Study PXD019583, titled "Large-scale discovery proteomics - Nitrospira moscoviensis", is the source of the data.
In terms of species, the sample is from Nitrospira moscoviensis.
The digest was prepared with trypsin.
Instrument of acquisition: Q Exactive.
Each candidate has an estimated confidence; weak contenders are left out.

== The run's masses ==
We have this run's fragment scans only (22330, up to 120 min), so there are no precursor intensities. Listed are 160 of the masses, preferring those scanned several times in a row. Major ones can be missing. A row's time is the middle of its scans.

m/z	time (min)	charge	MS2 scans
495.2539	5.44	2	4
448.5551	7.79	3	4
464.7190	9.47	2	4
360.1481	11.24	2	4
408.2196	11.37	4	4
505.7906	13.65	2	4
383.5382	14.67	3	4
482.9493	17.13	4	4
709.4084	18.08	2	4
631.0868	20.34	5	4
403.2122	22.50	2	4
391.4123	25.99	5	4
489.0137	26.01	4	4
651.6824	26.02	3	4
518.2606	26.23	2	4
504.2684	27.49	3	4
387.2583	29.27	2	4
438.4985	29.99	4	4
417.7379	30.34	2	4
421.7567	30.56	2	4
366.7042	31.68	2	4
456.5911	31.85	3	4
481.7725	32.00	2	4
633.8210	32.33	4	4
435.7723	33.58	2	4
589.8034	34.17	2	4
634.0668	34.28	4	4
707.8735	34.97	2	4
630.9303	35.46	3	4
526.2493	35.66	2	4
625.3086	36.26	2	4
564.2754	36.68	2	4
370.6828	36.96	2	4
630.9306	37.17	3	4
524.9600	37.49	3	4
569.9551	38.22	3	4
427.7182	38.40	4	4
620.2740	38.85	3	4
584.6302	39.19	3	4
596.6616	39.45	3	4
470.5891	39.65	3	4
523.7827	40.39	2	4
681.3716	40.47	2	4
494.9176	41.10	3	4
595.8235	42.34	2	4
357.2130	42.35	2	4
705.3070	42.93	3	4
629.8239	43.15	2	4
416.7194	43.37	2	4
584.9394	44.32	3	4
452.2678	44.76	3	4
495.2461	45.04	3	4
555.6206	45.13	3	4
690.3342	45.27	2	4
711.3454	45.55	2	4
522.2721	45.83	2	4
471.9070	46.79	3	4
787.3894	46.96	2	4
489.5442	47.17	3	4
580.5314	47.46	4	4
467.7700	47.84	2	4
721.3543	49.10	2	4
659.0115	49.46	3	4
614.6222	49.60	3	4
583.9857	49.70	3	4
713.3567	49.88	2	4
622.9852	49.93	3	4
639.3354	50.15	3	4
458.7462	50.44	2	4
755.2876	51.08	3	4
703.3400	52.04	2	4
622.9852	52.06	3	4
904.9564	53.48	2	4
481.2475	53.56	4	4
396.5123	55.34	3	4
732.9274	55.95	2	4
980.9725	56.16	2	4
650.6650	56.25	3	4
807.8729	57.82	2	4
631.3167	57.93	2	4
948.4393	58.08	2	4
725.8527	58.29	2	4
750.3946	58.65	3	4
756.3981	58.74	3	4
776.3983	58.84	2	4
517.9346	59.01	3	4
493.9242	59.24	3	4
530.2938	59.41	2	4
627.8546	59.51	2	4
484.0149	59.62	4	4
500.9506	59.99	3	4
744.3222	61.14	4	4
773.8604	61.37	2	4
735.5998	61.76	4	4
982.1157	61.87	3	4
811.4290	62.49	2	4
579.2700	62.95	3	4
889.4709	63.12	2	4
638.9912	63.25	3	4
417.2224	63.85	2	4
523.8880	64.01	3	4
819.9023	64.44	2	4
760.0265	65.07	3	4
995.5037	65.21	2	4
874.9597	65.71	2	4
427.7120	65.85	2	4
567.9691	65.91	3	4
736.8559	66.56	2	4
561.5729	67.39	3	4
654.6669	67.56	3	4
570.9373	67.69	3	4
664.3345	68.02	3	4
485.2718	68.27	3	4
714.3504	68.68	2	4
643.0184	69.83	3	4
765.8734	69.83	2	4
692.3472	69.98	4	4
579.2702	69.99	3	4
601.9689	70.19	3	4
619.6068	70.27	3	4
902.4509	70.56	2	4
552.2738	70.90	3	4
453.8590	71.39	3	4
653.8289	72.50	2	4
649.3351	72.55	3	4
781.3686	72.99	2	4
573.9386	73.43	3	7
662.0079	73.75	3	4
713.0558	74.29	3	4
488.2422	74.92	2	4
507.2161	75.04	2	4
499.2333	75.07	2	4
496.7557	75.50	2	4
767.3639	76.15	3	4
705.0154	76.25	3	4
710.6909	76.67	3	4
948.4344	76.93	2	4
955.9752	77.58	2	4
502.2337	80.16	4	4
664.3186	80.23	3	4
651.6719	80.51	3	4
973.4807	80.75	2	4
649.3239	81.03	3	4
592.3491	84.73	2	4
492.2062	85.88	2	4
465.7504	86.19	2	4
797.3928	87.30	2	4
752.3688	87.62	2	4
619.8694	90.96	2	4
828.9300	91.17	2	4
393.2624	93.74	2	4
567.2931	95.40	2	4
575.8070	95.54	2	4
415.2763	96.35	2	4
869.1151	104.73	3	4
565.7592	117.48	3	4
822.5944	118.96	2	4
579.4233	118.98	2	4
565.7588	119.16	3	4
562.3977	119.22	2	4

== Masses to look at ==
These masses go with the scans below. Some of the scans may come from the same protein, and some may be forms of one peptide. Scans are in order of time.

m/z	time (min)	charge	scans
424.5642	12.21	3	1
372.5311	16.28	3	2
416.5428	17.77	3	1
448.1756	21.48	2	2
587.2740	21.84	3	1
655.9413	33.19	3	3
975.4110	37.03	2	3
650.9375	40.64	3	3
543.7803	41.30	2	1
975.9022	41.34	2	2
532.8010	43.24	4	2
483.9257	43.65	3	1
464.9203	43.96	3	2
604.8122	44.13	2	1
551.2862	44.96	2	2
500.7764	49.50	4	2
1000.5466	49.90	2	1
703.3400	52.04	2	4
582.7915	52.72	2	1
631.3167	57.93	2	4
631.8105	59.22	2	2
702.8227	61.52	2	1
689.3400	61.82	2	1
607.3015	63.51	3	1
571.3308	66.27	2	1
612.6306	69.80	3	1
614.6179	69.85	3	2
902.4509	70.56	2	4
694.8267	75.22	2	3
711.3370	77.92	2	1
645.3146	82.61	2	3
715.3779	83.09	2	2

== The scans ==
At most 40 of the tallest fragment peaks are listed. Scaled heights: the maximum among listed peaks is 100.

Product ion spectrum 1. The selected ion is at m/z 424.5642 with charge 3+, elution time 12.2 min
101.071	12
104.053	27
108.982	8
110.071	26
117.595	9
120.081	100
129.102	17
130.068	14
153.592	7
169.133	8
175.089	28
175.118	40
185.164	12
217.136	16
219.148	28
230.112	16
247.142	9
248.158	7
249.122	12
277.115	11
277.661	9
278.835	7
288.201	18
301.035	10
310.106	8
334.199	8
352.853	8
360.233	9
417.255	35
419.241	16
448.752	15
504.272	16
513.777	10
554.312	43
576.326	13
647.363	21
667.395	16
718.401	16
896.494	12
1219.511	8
Best hit: VFETQIHGK[+57.0215]R
Assignment confidence: 70%
Runners-up: anything else (30%)
Annotation: [(101.071, "imm(Q)"), (110.071, "imm(H)"), (120.081, "imm(F)"), (175.118, "y1"), (219.148, "a2"), (230.112, "internal TQ"), (247.142, "b2"), (249.122, "internal FE-CO"), (277.115, "internal FE"), (277.661, "y4^2"), (334.199, "y5^2"), (360.233, "y2"), (417.255, "y3"), (448.752, "y7^2"), (504.272, "y8-H2O^2"), (554.312, "y4"), (667.395, "y5"), (896.494, "y7")]

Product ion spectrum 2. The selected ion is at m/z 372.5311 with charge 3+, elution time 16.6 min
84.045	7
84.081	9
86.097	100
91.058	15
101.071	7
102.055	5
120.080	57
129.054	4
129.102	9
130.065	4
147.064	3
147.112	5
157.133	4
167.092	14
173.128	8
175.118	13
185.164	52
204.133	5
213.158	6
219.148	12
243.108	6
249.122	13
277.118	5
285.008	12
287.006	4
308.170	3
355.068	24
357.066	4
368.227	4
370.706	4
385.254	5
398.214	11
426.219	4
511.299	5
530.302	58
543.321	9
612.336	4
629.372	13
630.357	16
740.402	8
Best hit: VFETQIH[+57.0215]GK
Assignment confidence: 75%
Runners-up: anything else (25%)
Annotation: [(84.045, "imm(E-H2O)"), (84.081, "imm(K-NH3)"), (86.097, "imm(L/I)"), (101.071, "imm(Q)"), (102.055, "imm(E)"), (120.080, "imm(F)"), (129.102, "y1-H2O"), (147.112, "y1"), (204.133, "y2"), (219.148, "a2"), (370.706, "y6^2"), (398.214, "y3"), (426.219, "y7-H2O^2"), (511.299, "y4"), (740.402, "y6")]

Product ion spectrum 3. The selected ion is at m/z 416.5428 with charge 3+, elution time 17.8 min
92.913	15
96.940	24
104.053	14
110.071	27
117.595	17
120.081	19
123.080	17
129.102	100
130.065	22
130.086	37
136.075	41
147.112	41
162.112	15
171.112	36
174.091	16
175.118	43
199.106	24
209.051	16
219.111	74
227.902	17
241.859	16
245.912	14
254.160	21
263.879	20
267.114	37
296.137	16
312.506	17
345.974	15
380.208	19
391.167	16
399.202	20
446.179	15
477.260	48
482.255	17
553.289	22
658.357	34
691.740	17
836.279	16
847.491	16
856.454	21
Best hit: YMPPTPNSGKR
Assignment confidence: 99%
Annotation: [(104.053, "imm(M)"), (136.075, "imm(Y)"), (175.118, "y1"), (267.114, "a2"), (380.208, "y7^2"), (477.260, "y9^2"), (658.357, "y6"), (856.454, "y8")]

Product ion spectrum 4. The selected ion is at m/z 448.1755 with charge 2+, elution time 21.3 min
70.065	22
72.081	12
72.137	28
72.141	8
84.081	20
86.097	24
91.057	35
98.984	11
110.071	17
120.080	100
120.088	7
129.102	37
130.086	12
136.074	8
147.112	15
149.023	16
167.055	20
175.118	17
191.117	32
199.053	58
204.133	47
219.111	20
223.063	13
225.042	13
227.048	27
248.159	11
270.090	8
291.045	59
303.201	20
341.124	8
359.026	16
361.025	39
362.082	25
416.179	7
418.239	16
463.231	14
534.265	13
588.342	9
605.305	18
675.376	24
Best hit: C[+39.9949]M[+15.9949]AAC[+57.0215]VGK
Assignment confidence: 90%
Annotation: [(72.081, "imm(V)"), (84.081, "imm(K-NH3)"), (129.102, "y1-H2O"), (130.086, "y1-NH3"), (147.112, "y1"), (204.133, "y2"), (227.048, "b2-CH4SO"), (291.045, "b2"), (303.201, "y3"), (362.082, "b3"), (416.179, "precursor-CH4SO^2"), (463.231, "y4"), (534.265, "y5"), (605.305, "y6")]

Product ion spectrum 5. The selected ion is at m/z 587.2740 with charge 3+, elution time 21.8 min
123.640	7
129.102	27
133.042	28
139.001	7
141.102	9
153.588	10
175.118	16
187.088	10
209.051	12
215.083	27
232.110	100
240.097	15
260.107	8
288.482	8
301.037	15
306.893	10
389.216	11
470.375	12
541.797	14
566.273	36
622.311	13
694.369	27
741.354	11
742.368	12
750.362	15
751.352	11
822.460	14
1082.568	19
Best hit: C[+57.0215]VEQC[+57.0215]PYKKPMYR at M+1
Assignment confidence: 99%
Annotation: [(133.042, "a1"), (175.118, "y1"), (232.110, "a2"), (260.107, "b2"), (389.216, "internal PYK"), (541.797, "y8^2"), (566.273, "y4"), (694.369, "y5"), (741.354, "y11-H2O^2"), (750.362, "y11^2"), (822.460, "y6"), (1082.568, "y8")]

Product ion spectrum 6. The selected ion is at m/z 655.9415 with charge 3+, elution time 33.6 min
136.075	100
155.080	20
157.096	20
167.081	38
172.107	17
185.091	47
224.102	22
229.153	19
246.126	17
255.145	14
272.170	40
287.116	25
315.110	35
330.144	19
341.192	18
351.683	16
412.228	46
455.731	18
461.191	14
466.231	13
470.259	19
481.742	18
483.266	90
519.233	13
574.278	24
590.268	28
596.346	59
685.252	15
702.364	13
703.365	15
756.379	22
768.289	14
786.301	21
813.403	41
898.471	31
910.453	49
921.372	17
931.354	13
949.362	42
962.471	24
Best hit: IC[+57.0215]NHC[+57.0215]TYP[+15.9949]GC[+57.0215]LAAC[+57.0215]PR
Assignment confidence: 15%
Runners-up: IC[+57.0215]NHC[+57.0215]TYPGC[+57.0215]LAAC[+57.0215]P[+15.9949]R (10%); anything else (75%)
Positional isomers that this scan does not fully resolve.
Annotation for the first candidate: [(136.075, "imm(Y)"), (246.126, "a2"), (255.145, "y2-NH3"), (272.170, "y2"), (574.278, "y5"), (685.252, "b5"), (768.289, "b6-H2O"), (786.301, "b6"), (921.372, "a7"), (931.354, "b7-H2O"), (949.362, "b7")]

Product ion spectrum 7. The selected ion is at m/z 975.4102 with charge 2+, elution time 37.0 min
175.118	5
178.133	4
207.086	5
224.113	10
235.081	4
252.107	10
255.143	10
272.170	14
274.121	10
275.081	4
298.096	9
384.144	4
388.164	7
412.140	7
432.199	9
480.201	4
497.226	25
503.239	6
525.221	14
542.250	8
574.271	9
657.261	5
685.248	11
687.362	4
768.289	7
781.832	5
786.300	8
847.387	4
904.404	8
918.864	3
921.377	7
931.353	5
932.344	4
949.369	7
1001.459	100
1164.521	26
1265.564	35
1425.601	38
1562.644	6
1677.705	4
Best hit: IC[+57.0215]NHC[+57.0215]TYPGC[+57.0215]LAAC[+57.0215]PR
Assignment confidence: 99%
Annotation: [(175.118, "y1"), (224.113, "internal NH-CO"), (252.107, "internal NH"), (255.143, "y2-NH3"), (272.170, "y2"), (274.121, "b2"), (275.081, "internal C[+57.0215]N"), (298.096, "internal HC[+57.0215]"), (388.164, "b3"), (412.140, "internal C[+57.0215]NH"), (432.199, "y3"), (497.226, "a4"), (503.239, "y4"), (525.221, "b4"), (574.271, "y5"), (685.248, "b5"), (687.362, "y6"), (768.289, "b6-H2O"), (781.832, "y13^2"), (786.300, "b6"), (847.387, "y7"), (904.404, "y8"), (918.864, "y15^2"), (931.353, "b7-H2O"), (932.344, "b7-NH3"), (949.369, "b7"), (1001.459, "y9"), (1164.521, "y10"), (1265.564, "y11"), (1425.601, "y12"), (1562.644, "y13")]

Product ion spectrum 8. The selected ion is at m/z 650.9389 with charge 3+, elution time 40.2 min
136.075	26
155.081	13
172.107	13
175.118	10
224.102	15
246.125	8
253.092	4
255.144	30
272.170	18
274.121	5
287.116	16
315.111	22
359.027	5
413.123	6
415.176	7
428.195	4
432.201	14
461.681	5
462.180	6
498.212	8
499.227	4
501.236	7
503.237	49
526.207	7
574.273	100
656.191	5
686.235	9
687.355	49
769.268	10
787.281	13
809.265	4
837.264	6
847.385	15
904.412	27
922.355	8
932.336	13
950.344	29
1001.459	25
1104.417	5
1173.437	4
Relative to scan 7, this peptide measures about 0.99 Da heavier. Shared peaks include that scan's y2, y3, y4, y5, y6, y7, y8 and y9. Moved by the same mass: scan 7's b4 to 526.207, b5 to 686.235, b6 to 787.281, b7 to 950.344.
Best hit: IC[+57.0215]N[+0.9840]HC[+57.0215]TYPGC[+57.0215]LAAC[+57.0215]PR
Assignment confidence: 95%
Annotation: [(136.075, "imm(Y)"), (155.081, "internal PG"), (175.118, "y1"), (246.125, "a2"), (253.092, "internal N[+0.9840]H"), (255.144, "y2-NH3"), (272.170, "y2"), (274.121, "b2"), (315.111, "internal PGC[+57.0215]"), (413.123, "internal C[+57.0215]N[+0.9840]H"), (415.176, "y3-NH3"), (428.195, "internal PGC[+57.0215]L"), (432.201, "y3"), (498.212, "a4"), (499.227, "internal PGC[+57.0215]LA"), (501.236, "y9^2"), (503.237, "y4"), (526.207, "b4"), (574.273, "y5"), (686.235, "b5"), (687.355, "y6"), (769.268, "b6-H2O"), (787.281, "b6"), (847.385, "y7"), (904.412, "y8"), (922.355, "a7"), (932.336, "b7-H2O"), (950.344, "b7"), (1001.459, "y9"), (1104.417, "b9")]

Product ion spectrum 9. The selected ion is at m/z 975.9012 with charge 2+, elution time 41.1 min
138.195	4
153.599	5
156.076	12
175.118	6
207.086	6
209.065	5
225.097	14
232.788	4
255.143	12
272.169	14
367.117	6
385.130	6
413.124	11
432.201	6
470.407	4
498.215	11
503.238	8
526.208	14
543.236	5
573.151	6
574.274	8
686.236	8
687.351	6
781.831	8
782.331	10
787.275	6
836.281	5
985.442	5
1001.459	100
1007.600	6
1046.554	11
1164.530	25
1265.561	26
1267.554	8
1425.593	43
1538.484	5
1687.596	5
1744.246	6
The same neutral mass as scan 8, in a different charge state. Shared peaks include that scan's b6, y1, y2, y3, y4, y5, y6 and y9.
Best hit: IC[+57.0215]N[+0.9840]HC[+57.0215]TYPGC[+57.0215]LAAC[+57.0215]PR
Assignment confidence: 95%
Annotation: [(175.118, "y1"), (255.143, "y2-NH3"), (272.169, "y2"), (413.124, "internal C[+57.0215]N[+0.9840]H"), (432.201, "y3"), (503.238, "y4"), (526.208, "b4"), (573.151, "internal C[+57.0215]N[+0.9840]HC[+57.0215]"), (574.274, "y5"), (686.236, "b5"), (687.351, "y6"), (781.831, "y13^2"), (782.331, "y13^2 iso1"), (787.275, "b6"), (1001.459, "y9"), (1164.530, "y10"), (1265.561, "y11"), (1425.593, "y12")]

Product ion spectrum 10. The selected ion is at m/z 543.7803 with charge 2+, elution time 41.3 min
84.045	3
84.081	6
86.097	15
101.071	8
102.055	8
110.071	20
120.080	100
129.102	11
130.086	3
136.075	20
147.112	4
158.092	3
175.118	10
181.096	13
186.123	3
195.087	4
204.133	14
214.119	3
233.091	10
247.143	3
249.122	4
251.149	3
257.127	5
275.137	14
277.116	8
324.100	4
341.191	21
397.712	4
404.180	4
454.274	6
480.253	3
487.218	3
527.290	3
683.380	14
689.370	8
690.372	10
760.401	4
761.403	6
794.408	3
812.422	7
Best hit: [+27.9949]-VFETQIHGK
Assignment confidence: 85%
Runners-up: anything else (15%)
Annotation: [(84.045, "imm(E-H2O)"), (84.081, "imm(K-NH3)"), (86.097, "imm(L/I)"), (101.071, "imm(Q)"), (102.055, "imm(E)"), (110.071, "imm(H)"), (120.080, "imm(F)"), (129.102, "y1-H2O"), (130.086, "y1-NH3"), (147.112, "y1"), (186.123, "y2-H2O"), (195.087, "internal HG"), (204.133, "y2"), (247.143, "a2"), (249.122, "internal FE-CO"), (251.149, "internal IH"), (257.127, "b2-H2O"), (275.137, "b2"), (277.116, "internal FE"), (341.191, "y3"), (397.712, "y7-H2O^2"), (404.180, "b3"), (454.274, "y4"), (480.253, "y8^2"), (487.218, "b4-H2O"), (683.380, "y6"), (794.408, "y7-H2O"), (812.422, "y7")]

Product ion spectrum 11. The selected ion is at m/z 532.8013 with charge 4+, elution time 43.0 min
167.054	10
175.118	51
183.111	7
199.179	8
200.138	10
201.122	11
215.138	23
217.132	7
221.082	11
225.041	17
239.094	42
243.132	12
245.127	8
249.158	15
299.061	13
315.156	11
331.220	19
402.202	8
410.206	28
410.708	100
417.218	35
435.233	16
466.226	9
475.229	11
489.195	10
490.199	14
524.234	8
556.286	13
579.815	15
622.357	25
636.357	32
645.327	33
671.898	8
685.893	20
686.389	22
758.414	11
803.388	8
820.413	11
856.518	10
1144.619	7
Best hit: KAIYKRPEDGIVLIDQNR
Assignment confidence: 90%
Annotation: [(175.118, "y1"), (183.111, "b2-NH3"), (200.138, "b2"), (417.218, "y3"), (579.815, "b10^2"), (636.357, "b11^2"), (645.327, "y5"), (685.893, "b12^2"), (686.389, "b12^2 iso1"), (758.414, "y6")]

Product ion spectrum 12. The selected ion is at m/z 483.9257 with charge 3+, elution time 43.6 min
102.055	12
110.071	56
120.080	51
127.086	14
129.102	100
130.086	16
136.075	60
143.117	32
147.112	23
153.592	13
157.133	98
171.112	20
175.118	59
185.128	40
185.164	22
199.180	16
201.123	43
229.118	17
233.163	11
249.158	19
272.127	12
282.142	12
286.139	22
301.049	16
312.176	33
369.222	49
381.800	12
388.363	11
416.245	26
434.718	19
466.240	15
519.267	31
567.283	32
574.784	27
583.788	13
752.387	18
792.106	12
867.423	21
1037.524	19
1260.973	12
Best hit: ALVEGIDK[+57.0215]TGFSR
Assignment confidence: 75%
Runners-up: anything else (25%)
Annotation: [(102.055, "imm(E)"), (120.080, "imm(F)"), (157.133, "a2"), (175.118, "y1"), (185.128, "b2"), (286.139, "internal VEG"), (466.240, "y4"), (519.267, "y9^2"), (567.283, "y5"), (574.784, "y10-H2O^2"), (583.788, "y10^2"), (752.387, "y6"), (867.423, "y7"), (1037.524, "y9")]

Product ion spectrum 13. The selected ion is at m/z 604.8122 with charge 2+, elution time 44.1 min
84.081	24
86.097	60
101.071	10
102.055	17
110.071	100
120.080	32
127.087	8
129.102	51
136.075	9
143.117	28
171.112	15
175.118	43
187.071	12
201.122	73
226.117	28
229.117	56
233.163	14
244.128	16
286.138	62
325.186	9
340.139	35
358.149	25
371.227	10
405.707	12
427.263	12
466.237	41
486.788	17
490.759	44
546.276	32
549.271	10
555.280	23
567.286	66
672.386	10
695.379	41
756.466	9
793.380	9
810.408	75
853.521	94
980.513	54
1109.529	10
Best hit: VEGIDKTGFSR
Assignment confidence: 99%
Annotation: [(84.081, "imm(K-NH3)"), (86.097, "imm(L/I)"), (102.055, "imm(E)"), (120.080, "imm(F)"), (143.117, "internal GI-CO"), (171.112, "internal GI"), (175.118, "y1"), (187.071, "internal EG"), (201.122, "a2"), (229.117, "b2"), (244.128, "internal DK"), (286.138, "b3"), (405.707, "y7^2"), (466.237, "y4"), (490.759, "y9^2"), (546.276, "y10-H2O^2"), (549.271, "y5-H2O"), (555.280, "y10^2"), (567.286, "y5"), (695.379, "y6"), (793.380, "y7-NH3"), (810.408, "y7"), (980.513, "y9")]

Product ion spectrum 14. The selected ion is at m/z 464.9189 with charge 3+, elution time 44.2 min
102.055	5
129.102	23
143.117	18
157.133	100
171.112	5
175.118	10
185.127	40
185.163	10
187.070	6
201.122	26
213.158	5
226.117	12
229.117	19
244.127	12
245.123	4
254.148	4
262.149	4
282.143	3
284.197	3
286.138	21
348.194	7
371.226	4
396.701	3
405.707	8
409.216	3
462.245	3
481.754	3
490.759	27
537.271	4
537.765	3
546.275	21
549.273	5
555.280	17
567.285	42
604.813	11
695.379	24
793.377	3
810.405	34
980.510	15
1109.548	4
Against scan 13, this peptide measures about 184.13 Da heavier. The peaks in common include scan 13's y1, y5, y6, y7, y7^2, y9, y9^2 and y10^2.
Best hit: ALVEGIDKTGFSR
Assignment confidence: 99%
Annotation: [(102.055, "imm(E)"), (143.117, "internal GI-CO"), (157.133, "a2"), (171.112, "internal GI"), (175.118, "y1"), (185.127, "b2"), (185.163, "internal LV-CO"), (187.070, "internal EG"), (201.122, "internal VE-CO"), (213.158, "internal LV"), (229.117, "internal VE"), (244.127, "internal DK"), (245.123, "y2-NH3"), (262.149, "y2"), (284.197, "b3"), (286.138, "internal VEG"), (348.194, "y6^2"), (396.701, "y7-H2O^2"), (405.707, "y7^2"), (409.216, "y3"), (462.245, "y8^2"), (481.754, "y9-H2O^2"), (490.759, "y9^2"), (546.275, "y10-H2O^2"), (549.273, "y5-H2O"), (555.280, "y10^2"), (567.285, "y5"), (604.813, "y11^2"), (695.379, "y6"), (793.377, "y7-NH3"), (810.405, "y7"), (980.510, "y9"), (1109.548, "y10")]

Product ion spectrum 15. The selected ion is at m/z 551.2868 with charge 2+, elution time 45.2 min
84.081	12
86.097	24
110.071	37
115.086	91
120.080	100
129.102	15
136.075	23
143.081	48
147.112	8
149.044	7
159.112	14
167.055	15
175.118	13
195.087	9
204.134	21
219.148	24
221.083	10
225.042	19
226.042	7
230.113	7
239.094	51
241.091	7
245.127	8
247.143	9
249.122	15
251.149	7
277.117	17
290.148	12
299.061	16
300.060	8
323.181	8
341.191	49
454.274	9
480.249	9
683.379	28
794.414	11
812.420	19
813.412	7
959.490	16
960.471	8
Relative to scan 10, the neutral mass is about 15.01 Da heavier. Shared peaks include scan 10's y1, y2, y3, y4, y6, y7 and y8^2. Moved by the same mass: scan 10's b2 to 290.148.
Best hit: [+43.0058]-VFETQIHGK
Assignment confidence: 85%
Runners-up: anything else (15%)
Annotation: [(84.081, "imm(K-NH3)"), (86.097, "imm(L/I)"), (110.071, "imm(H)"), (115.086, "a1"), (120.080, "imm(F)"), (129.102, "y1-H2O"), (143.081, "b1"), (147.112, "y1"), (195.087, "internal HG"), (204.134, "y2"), (230.113, "internal TQ"), (249.122, "internal FE-CO"), (251.149, "internal IH"), (277.117, "internal FE"), (290.148, "b2"), (323.181, "y3-H2O"), (341.191, "y3"), (454.274, "y4"), (480.249, "y8^2"), (683.379, "y6"), (794.414, "y7-H2O"), (812.420, "y7"), (959.490, "y8")]

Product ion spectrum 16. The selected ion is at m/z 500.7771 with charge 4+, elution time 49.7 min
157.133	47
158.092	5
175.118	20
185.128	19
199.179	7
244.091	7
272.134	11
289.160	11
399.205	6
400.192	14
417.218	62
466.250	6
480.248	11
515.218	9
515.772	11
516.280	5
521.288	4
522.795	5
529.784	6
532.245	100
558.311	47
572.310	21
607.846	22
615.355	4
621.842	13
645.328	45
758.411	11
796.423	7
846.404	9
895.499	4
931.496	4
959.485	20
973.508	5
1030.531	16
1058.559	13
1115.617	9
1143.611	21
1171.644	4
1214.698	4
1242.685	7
Relative to scan 11, this peptide measures about 128.10 Da lighter. Shared peaks include that scan's y1, y3, y5 and y6. Shifted by that mass, divided by the ion's charge: that scan's b10^2 to 515.772 (b9^2 here), b11^2 to 572.310 (b10^2 here), b12^2 to 621.842 (b11^2 here).
Best hit: AIYKRPEDGIVLIDQNR
Assignment confidence: 99%
Annotation: [(157.133, "a2"), (158.092, "y1-NH3"), (175.118, "y1"), (185.128, "b2"), (244.091, "internal DQ"), (272.134, "y2-NH3"), (289.160, "y2"), (399.205, "y3-H2O"), (400.192, "y3-NH3"), (417.218, "y3"), (515.218, "y4-NH3"), (515.772, "b9^2"), (532.245, "y4"), (572.310, "b10^2"), (615.355, "b5-NH3"), (621.842, "b11^2"), (645.328, "y5"), (758.411, "y6"), (973.508, "b8"), (1030.531, "b9"), (1115.617, "a10"), (1143.611, "b10"), (1242.685, "b11")]

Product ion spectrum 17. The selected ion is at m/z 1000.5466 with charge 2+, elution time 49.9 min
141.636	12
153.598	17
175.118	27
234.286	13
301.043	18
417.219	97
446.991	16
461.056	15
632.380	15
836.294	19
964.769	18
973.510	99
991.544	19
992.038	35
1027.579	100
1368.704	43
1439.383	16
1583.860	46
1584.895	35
The same neutral mass as scan 16, at another charge and at about the same time. Shared peaks include scan 16's b8, y1 and y3.
Best hit: AIYKRPEDGIVLIDQNR
Assignment confidence: 90%
Annotation: [(175.118, "y1"), (417.219, "y3"), (632.380, "b5"), (973.510, "b8"), (991.544, "precursor-H2O^2"), (992.038, "precursor-NH3^2"), (1027.579, "y9"), (1368.704, "y12"), (1583.860, "b14")]

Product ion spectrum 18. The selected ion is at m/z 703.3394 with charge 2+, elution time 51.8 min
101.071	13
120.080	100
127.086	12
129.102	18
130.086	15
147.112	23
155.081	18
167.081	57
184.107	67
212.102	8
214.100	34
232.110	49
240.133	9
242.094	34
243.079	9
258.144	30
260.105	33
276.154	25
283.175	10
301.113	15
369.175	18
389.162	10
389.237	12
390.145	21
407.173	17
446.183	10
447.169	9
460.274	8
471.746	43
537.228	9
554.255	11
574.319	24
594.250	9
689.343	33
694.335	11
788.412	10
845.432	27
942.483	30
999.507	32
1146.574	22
Best hit: QMFGPGVDNAIEK
Assignment confidence: 99%
Annotation: [(101.071, "a1"), (120.080, "imm(F)"), (127.086, "internal GP-CO"), (129.102, "y1-H2O"), (130.086, "y1-NH3"), (147.112, "y1"), (155.081, "internal GP"), (212.102, "internal GPG"), (232.110, "a2"), (242.094, "b2-H2O"), (243.079, "b2-NH3"), (258.144, "y2-H2O"), (260.105, "b2"), (276.154, "y2"), (301.113, "internal DNA"), (369.175, "internal PGVD"), (389.162, "b3-H2O"), (389.237, "y3"), (390.145, "b3-NH3"), (407.173, "b3"), (446.183, "b4-H2O"), (447.169, "b4-NH3"), (460.274, "y4"), (471.746, "y9^2"), (554.255, "internal PGVDNA"), (574.319, "y5"), (689.343, "y6"), (694.335, "precursor-H2O^2"), (788.412, "y7"), (845.432, "y8"), (942.483, "y9"), (999.507, "y10"), (1146.574, "y11")]

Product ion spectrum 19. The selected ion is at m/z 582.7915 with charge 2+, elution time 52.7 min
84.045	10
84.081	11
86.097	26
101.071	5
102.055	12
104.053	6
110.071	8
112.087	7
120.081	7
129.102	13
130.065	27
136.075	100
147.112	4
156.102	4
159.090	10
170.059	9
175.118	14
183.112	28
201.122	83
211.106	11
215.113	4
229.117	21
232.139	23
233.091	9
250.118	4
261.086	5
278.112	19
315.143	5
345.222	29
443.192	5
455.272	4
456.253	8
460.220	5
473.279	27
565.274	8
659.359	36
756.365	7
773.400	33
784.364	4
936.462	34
Best hit: EVYNWQLGR
Assignment confidence: 99%
Annotation: [(84.045, "imm(E-H2O)"), (86.097, "imm(L/I)"), (101.071, "imm(Q)"), (102.055, "a1"), (112.087, "imm(R-NH3)"), (136.075, "imm(Y)"), (159.090, "imm(W)"), (175.118, "y1"), (201.122, "a2"), (211.106, "b2-H2O"), (215.113, "y2-NH3"), (229.117, "b2"), (232.139, "y2"), (250.118, "internal YN-CO"), (278.112, "internal YN"), (315.143, "internal WQ"), (345.222, "y3"), (455.272, "y4-H2O"), (456.253, "y4-NH3"), (460.220, "y7-NH3^2"), (473.279, "y4"), (659.359, "y5"), (773.400, "y6"), (936.462, "y7")]

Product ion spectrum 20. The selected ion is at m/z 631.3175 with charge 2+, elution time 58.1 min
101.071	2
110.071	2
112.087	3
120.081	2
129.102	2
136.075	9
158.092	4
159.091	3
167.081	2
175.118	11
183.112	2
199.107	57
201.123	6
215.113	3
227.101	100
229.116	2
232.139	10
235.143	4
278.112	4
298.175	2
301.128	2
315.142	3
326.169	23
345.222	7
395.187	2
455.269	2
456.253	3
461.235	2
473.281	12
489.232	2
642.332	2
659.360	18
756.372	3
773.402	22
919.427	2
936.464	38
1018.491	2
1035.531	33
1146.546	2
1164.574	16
Against scan 19, this peptide measures about 97.05 Da heavier. Shared peaks include that scan's y1, y2, y3, y4, y5, y6 and y7. Shifted by that mass: that scan's b2 to 326.169 (b3 here).
Best hit: PEVYNWQLGR
Assignment confidence: 99%
Annotation: [(101.071, "imm(Q)"), (112.087, "imm(R-NH3)"), (136.075, "imm(Y)"), (158.092, "y1-NH3"), (159.091, "imm(W)"), (175.118, "y1"), (199.107, "a2"), (201.123, "internal EV-CO"), (215.113, "y2-NH3"), (227.101, "b2"), (229.116, "internal EV"), (232.139, "y2"), (278.112, "internal YN"), (298.175, "a3"), (301.128, "internal NW"), (315.142, "internal WQ"), (326.169, "b3"), (345.222, "y3"), (455.269, "y4-H2O"), (456.253, "y4-NH3"), (461.235, "a4"), (473.281, "y4"), (489.232, "b4"), (642.332, "y5-NH3"), (659.360, "y5"), (756.372, "y6-NH3"), (773.402, "y6"), (936.464, "y7"), (1035.531, "y8"), (1164.574, "y9")]

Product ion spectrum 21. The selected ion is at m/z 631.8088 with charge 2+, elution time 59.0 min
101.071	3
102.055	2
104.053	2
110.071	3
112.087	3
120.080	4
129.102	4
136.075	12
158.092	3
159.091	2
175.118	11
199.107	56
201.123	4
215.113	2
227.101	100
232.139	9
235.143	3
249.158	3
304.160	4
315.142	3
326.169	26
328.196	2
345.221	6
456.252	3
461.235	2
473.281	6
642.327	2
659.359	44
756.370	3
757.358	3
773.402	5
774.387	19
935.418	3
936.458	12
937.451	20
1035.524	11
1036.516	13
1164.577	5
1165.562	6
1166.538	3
Against scan 20, this peptide measures about 0.98 Da heavier. The peaks in common include that scan's b2, b3, y1, y2, y3, y4 and y5. Moved by the same mass: scan 20's y6 to 774.387, y7 to 937.451, y8 to 1036.516, y9 to 1165.562.
Best hit: PEVYN[+0.9840]WQLGR
Assignment confidence: 99%
Annotation: [(101.071, "imm(Q)"), (102.055, "imm(E)"), (112.087, "imm(R-NH3)"), (136.075, "imm(Y)"), (158.092, "y1-NH3"), (159.091, "imm(W)"), (175.118, "y1"), (199.107, "a2"), (215.113, "y2-NH3"), (227.101, "b2"), (232.139, "y2"), (315.142, "internal WQ"), (326.169, "b3"), (328.196, "y3-NH3"), (345.221, "y3"), (456.252, "y4-NH3"), (473.281, "y4"), (642.327, "y5-NH3"), (659.359, "y5"), (757.358, "y6-NH3"), (774.387, "y6"), (937.451, "y7"), (1036.516, "y8"), (1165.562, "y9")]

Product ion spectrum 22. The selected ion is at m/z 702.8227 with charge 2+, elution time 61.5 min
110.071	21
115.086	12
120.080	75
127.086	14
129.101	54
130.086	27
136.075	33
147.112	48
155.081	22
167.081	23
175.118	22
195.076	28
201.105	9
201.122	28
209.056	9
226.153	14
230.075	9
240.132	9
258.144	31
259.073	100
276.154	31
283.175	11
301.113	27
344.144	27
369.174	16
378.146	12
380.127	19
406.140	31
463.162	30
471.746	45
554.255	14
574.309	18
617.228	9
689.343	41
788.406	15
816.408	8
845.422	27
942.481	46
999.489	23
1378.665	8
Against scan 18, this peptide measures about 1.03 Da lighter. The peaks in common include that scan's y1, y2, y5, y6, y7, y8, y9 and y9^2. Shifted by that mass: that scan's b2 to 259.073, b3 to 406.140.
Best hit: [-17.0265]-QM[+15.9949]FGPGVDNAIEK
Assignment confidence: 99%
Annotation: [(120.080, "imm(F)"), (127.086, "internal GP-CO"), (129.101, "y1-H2O"), (130.086, "y1-NH3"), (147.112, "y1"), (155.081, "internal GP"), (195.076, "b2-CH4SO"), (230.075, "internal DN"), (258.144, "y2-H2O"), (259.073, "b2"), (276.154, "y2"), (301.113, "internal DNA"), (369.174, "internal PGVD"), (378.146, "a3"), (406.140, "b3"), (463.162, "b4"), (471.746, "y9^2"), (554.255, "internal PGVDNA"), (574.309, "y5"), (617.228, "b6"), (689.343, "y6"), (788.406, "y7"), (845.422, "y8"), (942.481, "y9")]

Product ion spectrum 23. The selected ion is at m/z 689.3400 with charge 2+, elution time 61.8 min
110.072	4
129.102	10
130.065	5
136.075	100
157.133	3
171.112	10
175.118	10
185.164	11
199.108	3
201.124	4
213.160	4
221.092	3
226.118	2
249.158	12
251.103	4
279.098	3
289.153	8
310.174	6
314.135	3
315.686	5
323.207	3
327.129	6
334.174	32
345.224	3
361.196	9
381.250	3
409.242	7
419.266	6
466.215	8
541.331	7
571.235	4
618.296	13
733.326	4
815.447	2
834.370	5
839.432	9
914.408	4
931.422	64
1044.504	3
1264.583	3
Best hit: IGYIPTDQEWR
Assignment confidence: 99%
Annotation: [(136.075, "imm(Y)"), (171.112, "b2"), (175.118, "y1"), (199.108, "internal PT"), (221.092, "internal GY"), (314.135, "internal PTD"), (334.174, "b3"), (361.196, "y2"), (466.215, "y7^2"), (571.235, "internal PTDQE"), (618.296, "y4"), (733.326, "y5"), (834.370, "y6"), (931.422, "y7"), (1044.504, "y8"), (1264.583, "y10")]

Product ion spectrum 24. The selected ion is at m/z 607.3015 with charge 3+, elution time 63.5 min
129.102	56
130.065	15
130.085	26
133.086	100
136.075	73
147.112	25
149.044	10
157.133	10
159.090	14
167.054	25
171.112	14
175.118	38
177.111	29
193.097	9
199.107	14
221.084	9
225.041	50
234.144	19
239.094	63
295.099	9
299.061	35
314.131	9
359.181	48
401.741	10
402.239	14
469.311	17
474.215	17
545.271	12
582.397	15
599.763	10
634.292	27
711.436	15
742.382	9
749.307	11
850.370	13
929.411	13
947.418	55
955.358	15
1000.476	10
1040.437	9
Best hit: VGQAAIGYIPTDQEW[+15.9949]R
Assignment confidence: 40%
Runners-up: anything else (60%)
Annotation: [(129.102, "a2"), (136.075, "imm(Y)"), (159.090, "imm(W)"), (175.118, "y1"), (359.181, "y2-H2O"), (474.215, "y7^2"), (634.292, "y4"), (742.382, "b8-H2O"), (749.307, "y5"), (850.370, "y6"), (929.411, "y7-H2O"), (947.418, "y7")]

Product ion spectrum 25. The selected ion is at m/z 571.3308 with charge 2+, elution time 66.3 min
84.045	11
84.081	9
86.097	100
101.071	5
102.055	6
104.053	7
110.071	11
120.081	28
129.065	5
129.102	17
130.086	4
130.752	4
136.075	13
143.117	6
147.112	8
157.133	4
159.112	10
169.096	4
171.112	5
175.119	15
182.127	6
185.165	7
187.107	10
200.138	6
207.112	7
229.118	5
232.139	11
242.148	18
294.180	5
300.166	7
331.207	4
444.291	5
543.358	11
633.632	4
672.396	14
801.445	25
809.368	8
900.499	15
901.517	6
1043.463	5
Best hit: AGIVEEVLVGR
Assignment confidence: 99%
Annotation: [(84.045, "imm(E-H2O)"), (86.097, "imm(L/I)"), (101.071, "a2"), (102.055, "imm(E)"), (129.065, "b2"), (143.117, "internal GI-CO"), (171.112, "internal GI"), (175.119, "y1"), (229.118, "internal VE"), (232.139, "y2"), (242.148, "b3"), (331.207, "y3"), (444.291, "y4"), (543.358, "y5"), (672.396, "y6"), (801.445, "y7"), (900.499, "y8")]

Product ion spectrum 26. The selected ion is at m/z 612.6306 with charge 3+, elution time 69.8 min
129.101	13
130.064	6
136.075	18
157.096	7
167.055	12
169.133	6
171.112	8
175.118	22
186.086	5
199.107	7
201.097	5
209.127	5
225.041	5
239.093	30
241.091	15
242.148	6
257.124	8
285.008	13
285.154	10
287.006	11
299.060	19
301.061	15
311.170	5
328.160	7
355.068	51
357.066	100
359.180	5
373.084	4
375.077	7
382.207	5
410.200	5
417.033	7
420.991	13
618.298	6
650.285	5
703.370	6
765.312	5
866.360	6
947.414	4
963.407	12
Best hit: VGQAAIGYIPTDQEW[+31.9898]R
Assignment confidence: 35%
Runners-up: anything else (65%)
Annotation: [(129.101, "a2"), (136.075, "imm(Y)"), (157.096, "b2"), (175.118, "y1"), (242.148, "internal AIG"), (257.124, "internal GQA"), (285.154, "b3"), (328.160, "internal GQAA"), (410.200, "b5-NH3"), (650.285, "y4"), (765.312, "y5"), (866.360, "y6"), (963.407, "y7")]

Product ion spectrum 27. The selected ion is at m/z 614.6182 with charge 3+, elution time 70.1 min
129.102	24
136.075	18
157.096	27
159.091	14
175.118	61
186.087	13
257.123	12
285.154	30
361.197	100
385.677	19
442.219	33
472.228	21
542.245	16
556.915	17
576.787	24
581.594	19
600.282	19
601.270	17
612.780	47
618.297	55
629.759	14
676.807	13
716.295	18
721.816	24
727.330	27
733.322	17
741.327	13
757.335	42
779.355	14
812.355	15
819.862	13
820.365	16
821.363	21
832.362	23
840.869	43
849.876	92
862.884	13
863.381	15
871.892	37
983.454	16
Best hit: VGQAAIGYIPTDQEWR + a calcium ion in place of two protons (+37.947 Da) (site open)
Assignment confidence: 40%
Runners-up: anything else (60%)
Annotation: [(129.102, "a2"), (136.075, "imm(Y)"), (157.096, "b2"), (159.091, "imm(W)"), (175.118, "y1"), (186.087, "internal GQ"), (257.123, "internal GQA"), (285.154, "b3"), (361.197, "y2"), (472.228, "y3-H2O"), (581.594, "y15^3"), (600.282, "y4-H2O"), (601.270, "y4-NH3"), (618.297, "y4"), (779.355, "y13^2"), (862.884, "y15-H2O^2"), (863.381, "y15-NH3^2"), (871.892, "y15^2")]

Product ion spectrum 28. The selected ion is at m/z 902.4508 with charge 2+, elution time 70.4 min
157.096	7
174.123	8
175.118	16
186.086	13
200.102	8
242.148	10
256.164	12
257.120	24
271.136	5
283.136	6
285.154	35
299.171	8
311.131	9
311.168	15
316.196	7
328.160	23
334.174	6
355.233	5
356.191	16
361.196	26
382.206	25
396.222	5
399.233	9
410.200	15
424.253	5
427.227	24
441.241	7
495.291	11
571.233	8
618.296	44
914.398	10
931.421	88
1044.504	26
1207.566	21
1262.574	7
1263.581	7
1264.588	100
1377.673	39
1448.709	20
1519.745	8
Relative to scan 23, the neutral mass is about 426.22 Da heavier. Recurring here: scan 23's y1, y2, y4, y7, y8 and y10.
Best hit: VGQAAIGYIPTDQEWR
Assignment confidence: 99%
Annotation: [(157.096, "b2"), (175.118, "y1"), (186.086, "internal GQ"), (200.102, "internal QA"), (242.148, "internal AIG"), (256.164, "internal AAI"), (257.120, "internal GQA"), (271.136, "internal QAA"), (285.154, "b3"), (328.160, "internal GQAA"), (334.174, "internal IGY"), (356.191, "b4"), (361.196, "y2"), (399.233, "a5"), (410.200, "b5-NH3"), (427.227, "b5"), (571.233, "internal PTDQE"), (618.296, "y4"), (914.398, "y7-NH3"), (931.421, "y7"), (1044.504, "y8"), (1207.566, "y9"), (1264.588, "y10"), (1377.673, "y11"), (1448.709, "y12"), (1519.745, "y13")]

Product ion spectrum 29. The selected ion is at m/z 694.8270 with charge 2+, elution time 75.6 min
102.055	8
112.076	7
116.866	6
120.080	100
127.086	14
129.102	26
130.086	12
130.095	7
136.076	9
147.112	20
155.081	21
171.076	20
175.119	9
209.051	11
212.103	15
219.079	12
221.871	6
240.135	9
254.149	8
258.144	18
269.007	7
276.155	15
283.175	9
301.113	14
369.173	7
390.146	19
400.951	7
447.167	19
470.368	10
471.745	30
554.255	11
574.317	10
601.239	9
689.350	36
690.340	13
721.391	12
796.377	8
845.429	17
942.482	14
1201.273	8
Compared with scan 22, the neutral mass is about 15.99 Da lighter. Shared peaks include scan 22's y1, y2, y5, y8, y9 and y9^2. Moved by the same mass: scan 22's b3 to 390.146, b4 to 447.167, b6 to 601.239.
Best hit: [-17.0265]-QMFGPGVDNAIEK
Assignment confidence: 99%
Annotation: [(102.055, "imm(E)"), (120.080, "imm(F)"), (127.086, "internal GP-CO"), (129.102, "y1-H2O"), (130.086, "y1-NH3"), (147.112, "y1"), (155.081, "internal GP"), (212.103, "internal GPG"), (254.149, "internal PGV"), (258.144, "y2-H2O"), (276.155, "y2"), (301.113, "internal DNA"), (369.173, "internal PGVD"), (390.146, "b3"), (447.167, "b4"), (471.745, "y9^2"), (554.255, "internal PGVDNA"), (574.317, "y5"), (601.239, "b6"), (845.429, "y8"), (942.482, "y9")]

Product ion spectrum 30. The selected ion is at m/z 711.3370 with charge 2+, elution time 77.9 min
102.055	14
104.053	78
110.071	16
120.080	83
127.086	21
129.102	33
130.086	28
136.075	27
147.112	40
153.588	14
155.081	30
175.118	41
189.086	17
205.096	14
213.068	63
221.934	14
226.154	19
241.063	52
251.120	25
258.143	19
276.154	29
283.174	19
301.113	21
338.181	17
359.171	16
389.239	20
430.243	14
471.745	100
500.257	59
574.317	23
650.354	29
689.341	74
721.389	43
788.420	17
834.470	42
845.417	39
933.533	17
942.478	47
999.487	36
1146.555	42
Relative to scan 18, the neutral mass is about 16.00 Da heavier. Recurring here: that scan's y1, y2, y3, y5, y6, y9 and y9^2.
Best hit: QM[+15.9949]FGPGVDNAIEK
Assignment confidence: 99%
Annotation: [(102.055, "imm(E)"), (104.053, "imm(M)"), (120.080, "imm(F)"), (127.086, "internal GP-CO"), (129.102, "y1-H2O"), (130.086, "y1-NH3"), (147.112, "y1"), (155.081, "internal GP"), (205.096, "internal FG"), (258.143, "y2-H2O"), (276.154, "y2"), (301.113, "internal DNA"), (359.171, "b3-CH4SO"), (389.239, "y3"), (471.745, "y9^2"), (500.257, "y10^2"), (574.317, "y5"), (689.341, "y6"), (942.478, "y9")]

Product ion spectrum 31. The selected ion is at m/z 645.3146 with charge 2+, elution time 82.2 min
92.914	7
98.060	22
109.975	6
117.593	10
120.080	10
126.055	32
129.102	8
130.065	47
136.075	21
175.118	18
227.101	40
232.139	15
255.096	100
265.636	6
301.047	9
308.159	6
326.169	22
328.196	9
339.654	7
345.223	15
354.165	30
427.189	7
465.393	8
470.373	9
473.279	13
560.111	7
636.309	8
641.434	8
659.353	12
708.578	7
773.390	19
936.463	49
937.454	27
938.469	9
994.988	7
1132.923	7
Compared with scan 20, this peptide measures about 27.99 Da heavier. Recurring here: that scan's y1, y2, y3, y4, y5 and y7. Shifted by that mass: scan 20's b2 to 255.096, b3 to 354.165.
Best hit: [+27.9949]-PEVYNWQLGR
Assignment confidence: 85%
Runners-up: anything else (15%)
Annotation: [(98.060, "a1"), (126.055, "b1"), (136.075, "imm(Y)"), (175.118, "y1"), (227.101, "a2"), (232.139, "y2"), (255.096, "b2"), (326.169, "a3"), (328.196, "y3-NH3"), (345.223, "y3"), (354.165, "b3"), (473.279, "y4"), (636.309, "precursor-H2O^2"), (659.353, "y5"), (936.463, "y7")]

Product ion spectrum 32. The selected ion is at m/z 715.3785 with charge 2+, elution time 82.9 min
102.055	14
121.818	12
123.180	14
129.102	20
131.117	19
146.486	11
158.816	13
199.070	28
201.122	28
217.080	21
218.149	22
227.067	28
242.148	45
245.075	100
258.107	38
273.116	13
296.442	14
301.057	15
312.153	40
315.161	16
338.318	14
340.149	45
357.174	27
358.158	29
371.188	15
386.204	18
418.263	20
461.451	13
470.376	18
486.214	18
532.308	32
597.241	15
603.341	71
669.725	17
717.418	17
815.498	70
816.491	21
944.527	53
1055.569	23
Best hit: EDIQEVIANSLAK
Assignment confidence: 99%
Annotation: [(102.055, "a1"), (129.102, "y1-H2O"), (201.122, "y2-NH3"), (217.080, "a2"), (218.149, "y2"), (227.067, "b2-H2O"), (242.148, "internal IQ"), (245.075, "b2"), (258.107, "internal QE"), (273.116, "internal ANS"), (340.149, "b3-H2O"), (357.174, "internal DIQ"), (358.158, "b3"), (371.188, "internal IQE"), (418.263, "y4"), (486.214, "b4"), (532.308, "y5"), (597.241, "b5-H2O"), (603.341, "y6"), (815.498, "y8"), (944.527, "y9"), (1055.569, "y10-NH3")]

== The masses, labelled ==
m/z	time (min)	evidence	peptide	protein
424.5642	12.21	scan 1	VFETQIHGK[+57.0215]R (uncertain)	Putative Nitrite oxidoreductase, beta subunit (A0A0K2GJX9), if the peptide is right
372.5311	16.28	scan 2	VFETQIH[+57.0215]GK (uncertain)	Putative Nitrite oxidoreductase, beta subunit (A0A0K2GJX9), if the peptide is right
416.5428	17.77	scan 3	YMPPTPNSGKR	Lipoprotein (A0A0K2GCM1)
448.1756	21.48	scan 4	C[+39.9949]M[+15.9949]AAC[+57.0215]VGK	Putative Nitrite oxidoreductase, beta subunit (A0A0K2GJX9)
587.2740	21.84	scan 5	C[+57.0215]VEQC[+57.0215]PYKKPMYR at M+1	Putative Nitrite oxidoreductase, beta subunit (A0A0K2GJX9)
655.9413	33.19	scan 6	IC[+57.0215]NHC[+57.0215]TYP[+15.9949]GC[+57.0215]LAAC[+57.0215]PR (only a guess)	Putative Nitrite oxidoreductase, beta subunit (A0A0K2GJX9), if the peptide is right
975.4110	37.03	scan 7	IC[+57.0215]NHC[+57.0215]TYPGC[+57.0215]LAAC[+57.0215]PR	Putative Nitrite oxidoreductase, beta subunit (A0A0K2GJX9)
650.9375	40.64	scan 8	IC[+57.0215]N[+0.9840]HC[+57.0215]TYPGC[+57.0215]LAAC[+57.0215]PR	Putative Nitrite oxidoreductase, beta subunit (A0A0K2GJX9)
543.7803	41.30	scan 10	[+27.9949]-VFETQIHGK	Putative Nitrite oxidoreductase, beta subunit (A0A0K2GJX9)
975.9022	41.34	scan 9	IC[+57.0215]N[+0.9840]HC[+57.0215]TYPGC[+57.0215]LAAC[+57.0215]PR	Putative Nitrite oxidoreductase, beta subunit (A0A0K2GJX9)
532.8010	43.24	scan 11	KAIYKRPEDGIVLIDQNR	Putative Nitrite oxidoreductase, beta subunit (A0A0K2GJX9)
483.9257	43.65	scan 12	ALVEGIDK[+57.0215]TGFSR (uncertain)	Putative Nitrite oxidoreductase, beta subunit (A0A0K2GJX9), if the peptide is right
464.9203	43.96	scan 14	ALVEGIDKTGFSR	Putative Nitrite oxidoreductase, beta subunit (A0A0K2GJX9)
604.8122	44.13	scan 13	VEGIDKTGFSR	Putative Nitrite oxidoreductase, beta subunit (A0A0K2GJX9)
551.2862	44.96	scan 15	[+43.0058]-VFETQIHGK	Putative Nitrite oxidoreductase, beta subunit (A0A0K2GJX9)
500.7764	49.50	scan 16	AIYKRPEDGIVLIDQNR	Putative Nitrite oxidoreductase, beta subunit (A0A0K2GJX9)
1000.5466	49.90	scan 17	AIYKRPEDGIVLIDQNR	Putative Nitrite oxidoreductase, beta subunit (A0A0K2GJX9)
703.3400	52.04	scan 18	QMFGPGVDNAIEK	Putative Nitrite oxidoreductase, beta subunit (A0A0K2GJX9)
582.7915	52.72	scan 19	EVYNWQLGR	Putative Nitrite oxidoreductase, beta subunit (A0A0K2GJX9)
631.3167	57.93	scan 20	PEVYNWQLGR	Putative Nitrite oxidoreductase, beta subunit (A0A0K2GJX9)
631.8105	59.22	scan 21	PEVYN[+0.9840]WQLGR	Putative Nitrite oxidoreductase, beta subunit (A0A0K2GJX9)
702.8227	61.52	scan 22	[-17.0265]-QM[+15.9949]FGPGVDNAIEK	Putative Nitrite oxidoreductase, beta subunit (A0A0K2GJX9)
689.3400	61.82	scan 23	IGYIPTDQEWR	Putative Nitrite oxidoreductase, beta subunit (A0A0K2GJX9)
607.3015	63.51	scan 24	VGQAAIGYIPTDQEW[+15.9949]R (only a guess)	Putative Nitrite oxidoreductase, beta subunit (A0A0K2GJX9), if the peptide is right
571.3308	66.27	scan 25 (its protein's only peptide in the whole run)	AGIVEEVLVGR	Outer membrane protein assembly factor BamE domain-containing protein (A0A0K2G6X8) (rests on one peptide)
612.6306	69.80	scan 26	VGQAAIGYIPTDQEW[+31.9898]R (only a guess)	Putative Nitrite oxidoreductase, beta subunit (A0A0K2GJX9), if the peptide is right
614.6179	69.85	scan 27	VGQAAIGYIPTDQEWR with a calcium ion in place of two protons (+37.947 Da) (unlocalised) (only a guess)	Putative Nitrite oxidoreductase, beta subunit (A0A0K2GJX9), if the peptide is right
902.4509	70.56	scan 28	VGQAAIGYIPTDQEWR	Putative Nitrite oxidoreductase, beta subunit (A0A0K2GJX9)
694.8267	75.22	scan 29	[-17.0265]-QMFGPGVDNAIEK	Putative Nitrite oxidoreductase, beta subunit (A0A0K2GJX9)
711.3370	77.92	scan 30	QM[+15.9949]FGPGVDNAIEK	Putative Nitrite oxidoreductase, beta subunit (A0A0K2GJX9)
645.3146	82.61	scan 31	[+27.9949]-PEVYNWQLGR	Putative Nitrite oxidoreductase, beta subunit (A0A0K2GJX9)
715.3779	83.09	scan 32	EDIQEVIANSLAK	Lipoprotein (A0A0K2GCM1)

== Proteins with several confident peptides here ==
- Scans 3 and 32: 2 peptides of Lipoprotein (NITMOv2_2289, A0A0K2GCM1). These scans cover residues 58-70 and 195-205 of its 205 residues.
- Scans 4, 5, 7, 8, 9, 10, 11, 13, 14, 15, 16, 17, 18, 19, 20, 21, 22, 23, 28, 29, 30 and 31: 13 peptides of Putative Nitrite oxidoreductase, beta subunit (NITMOv2_4533, A0A0K2GJX9). These scans cover residues 2-11, 120-135, 149-161, 185-218, 225-237, 269-276, 337-349 and 382-390 of its 429 residues. Scans 1, 2, 6, 12, 24, 26 and 27 may belong here too.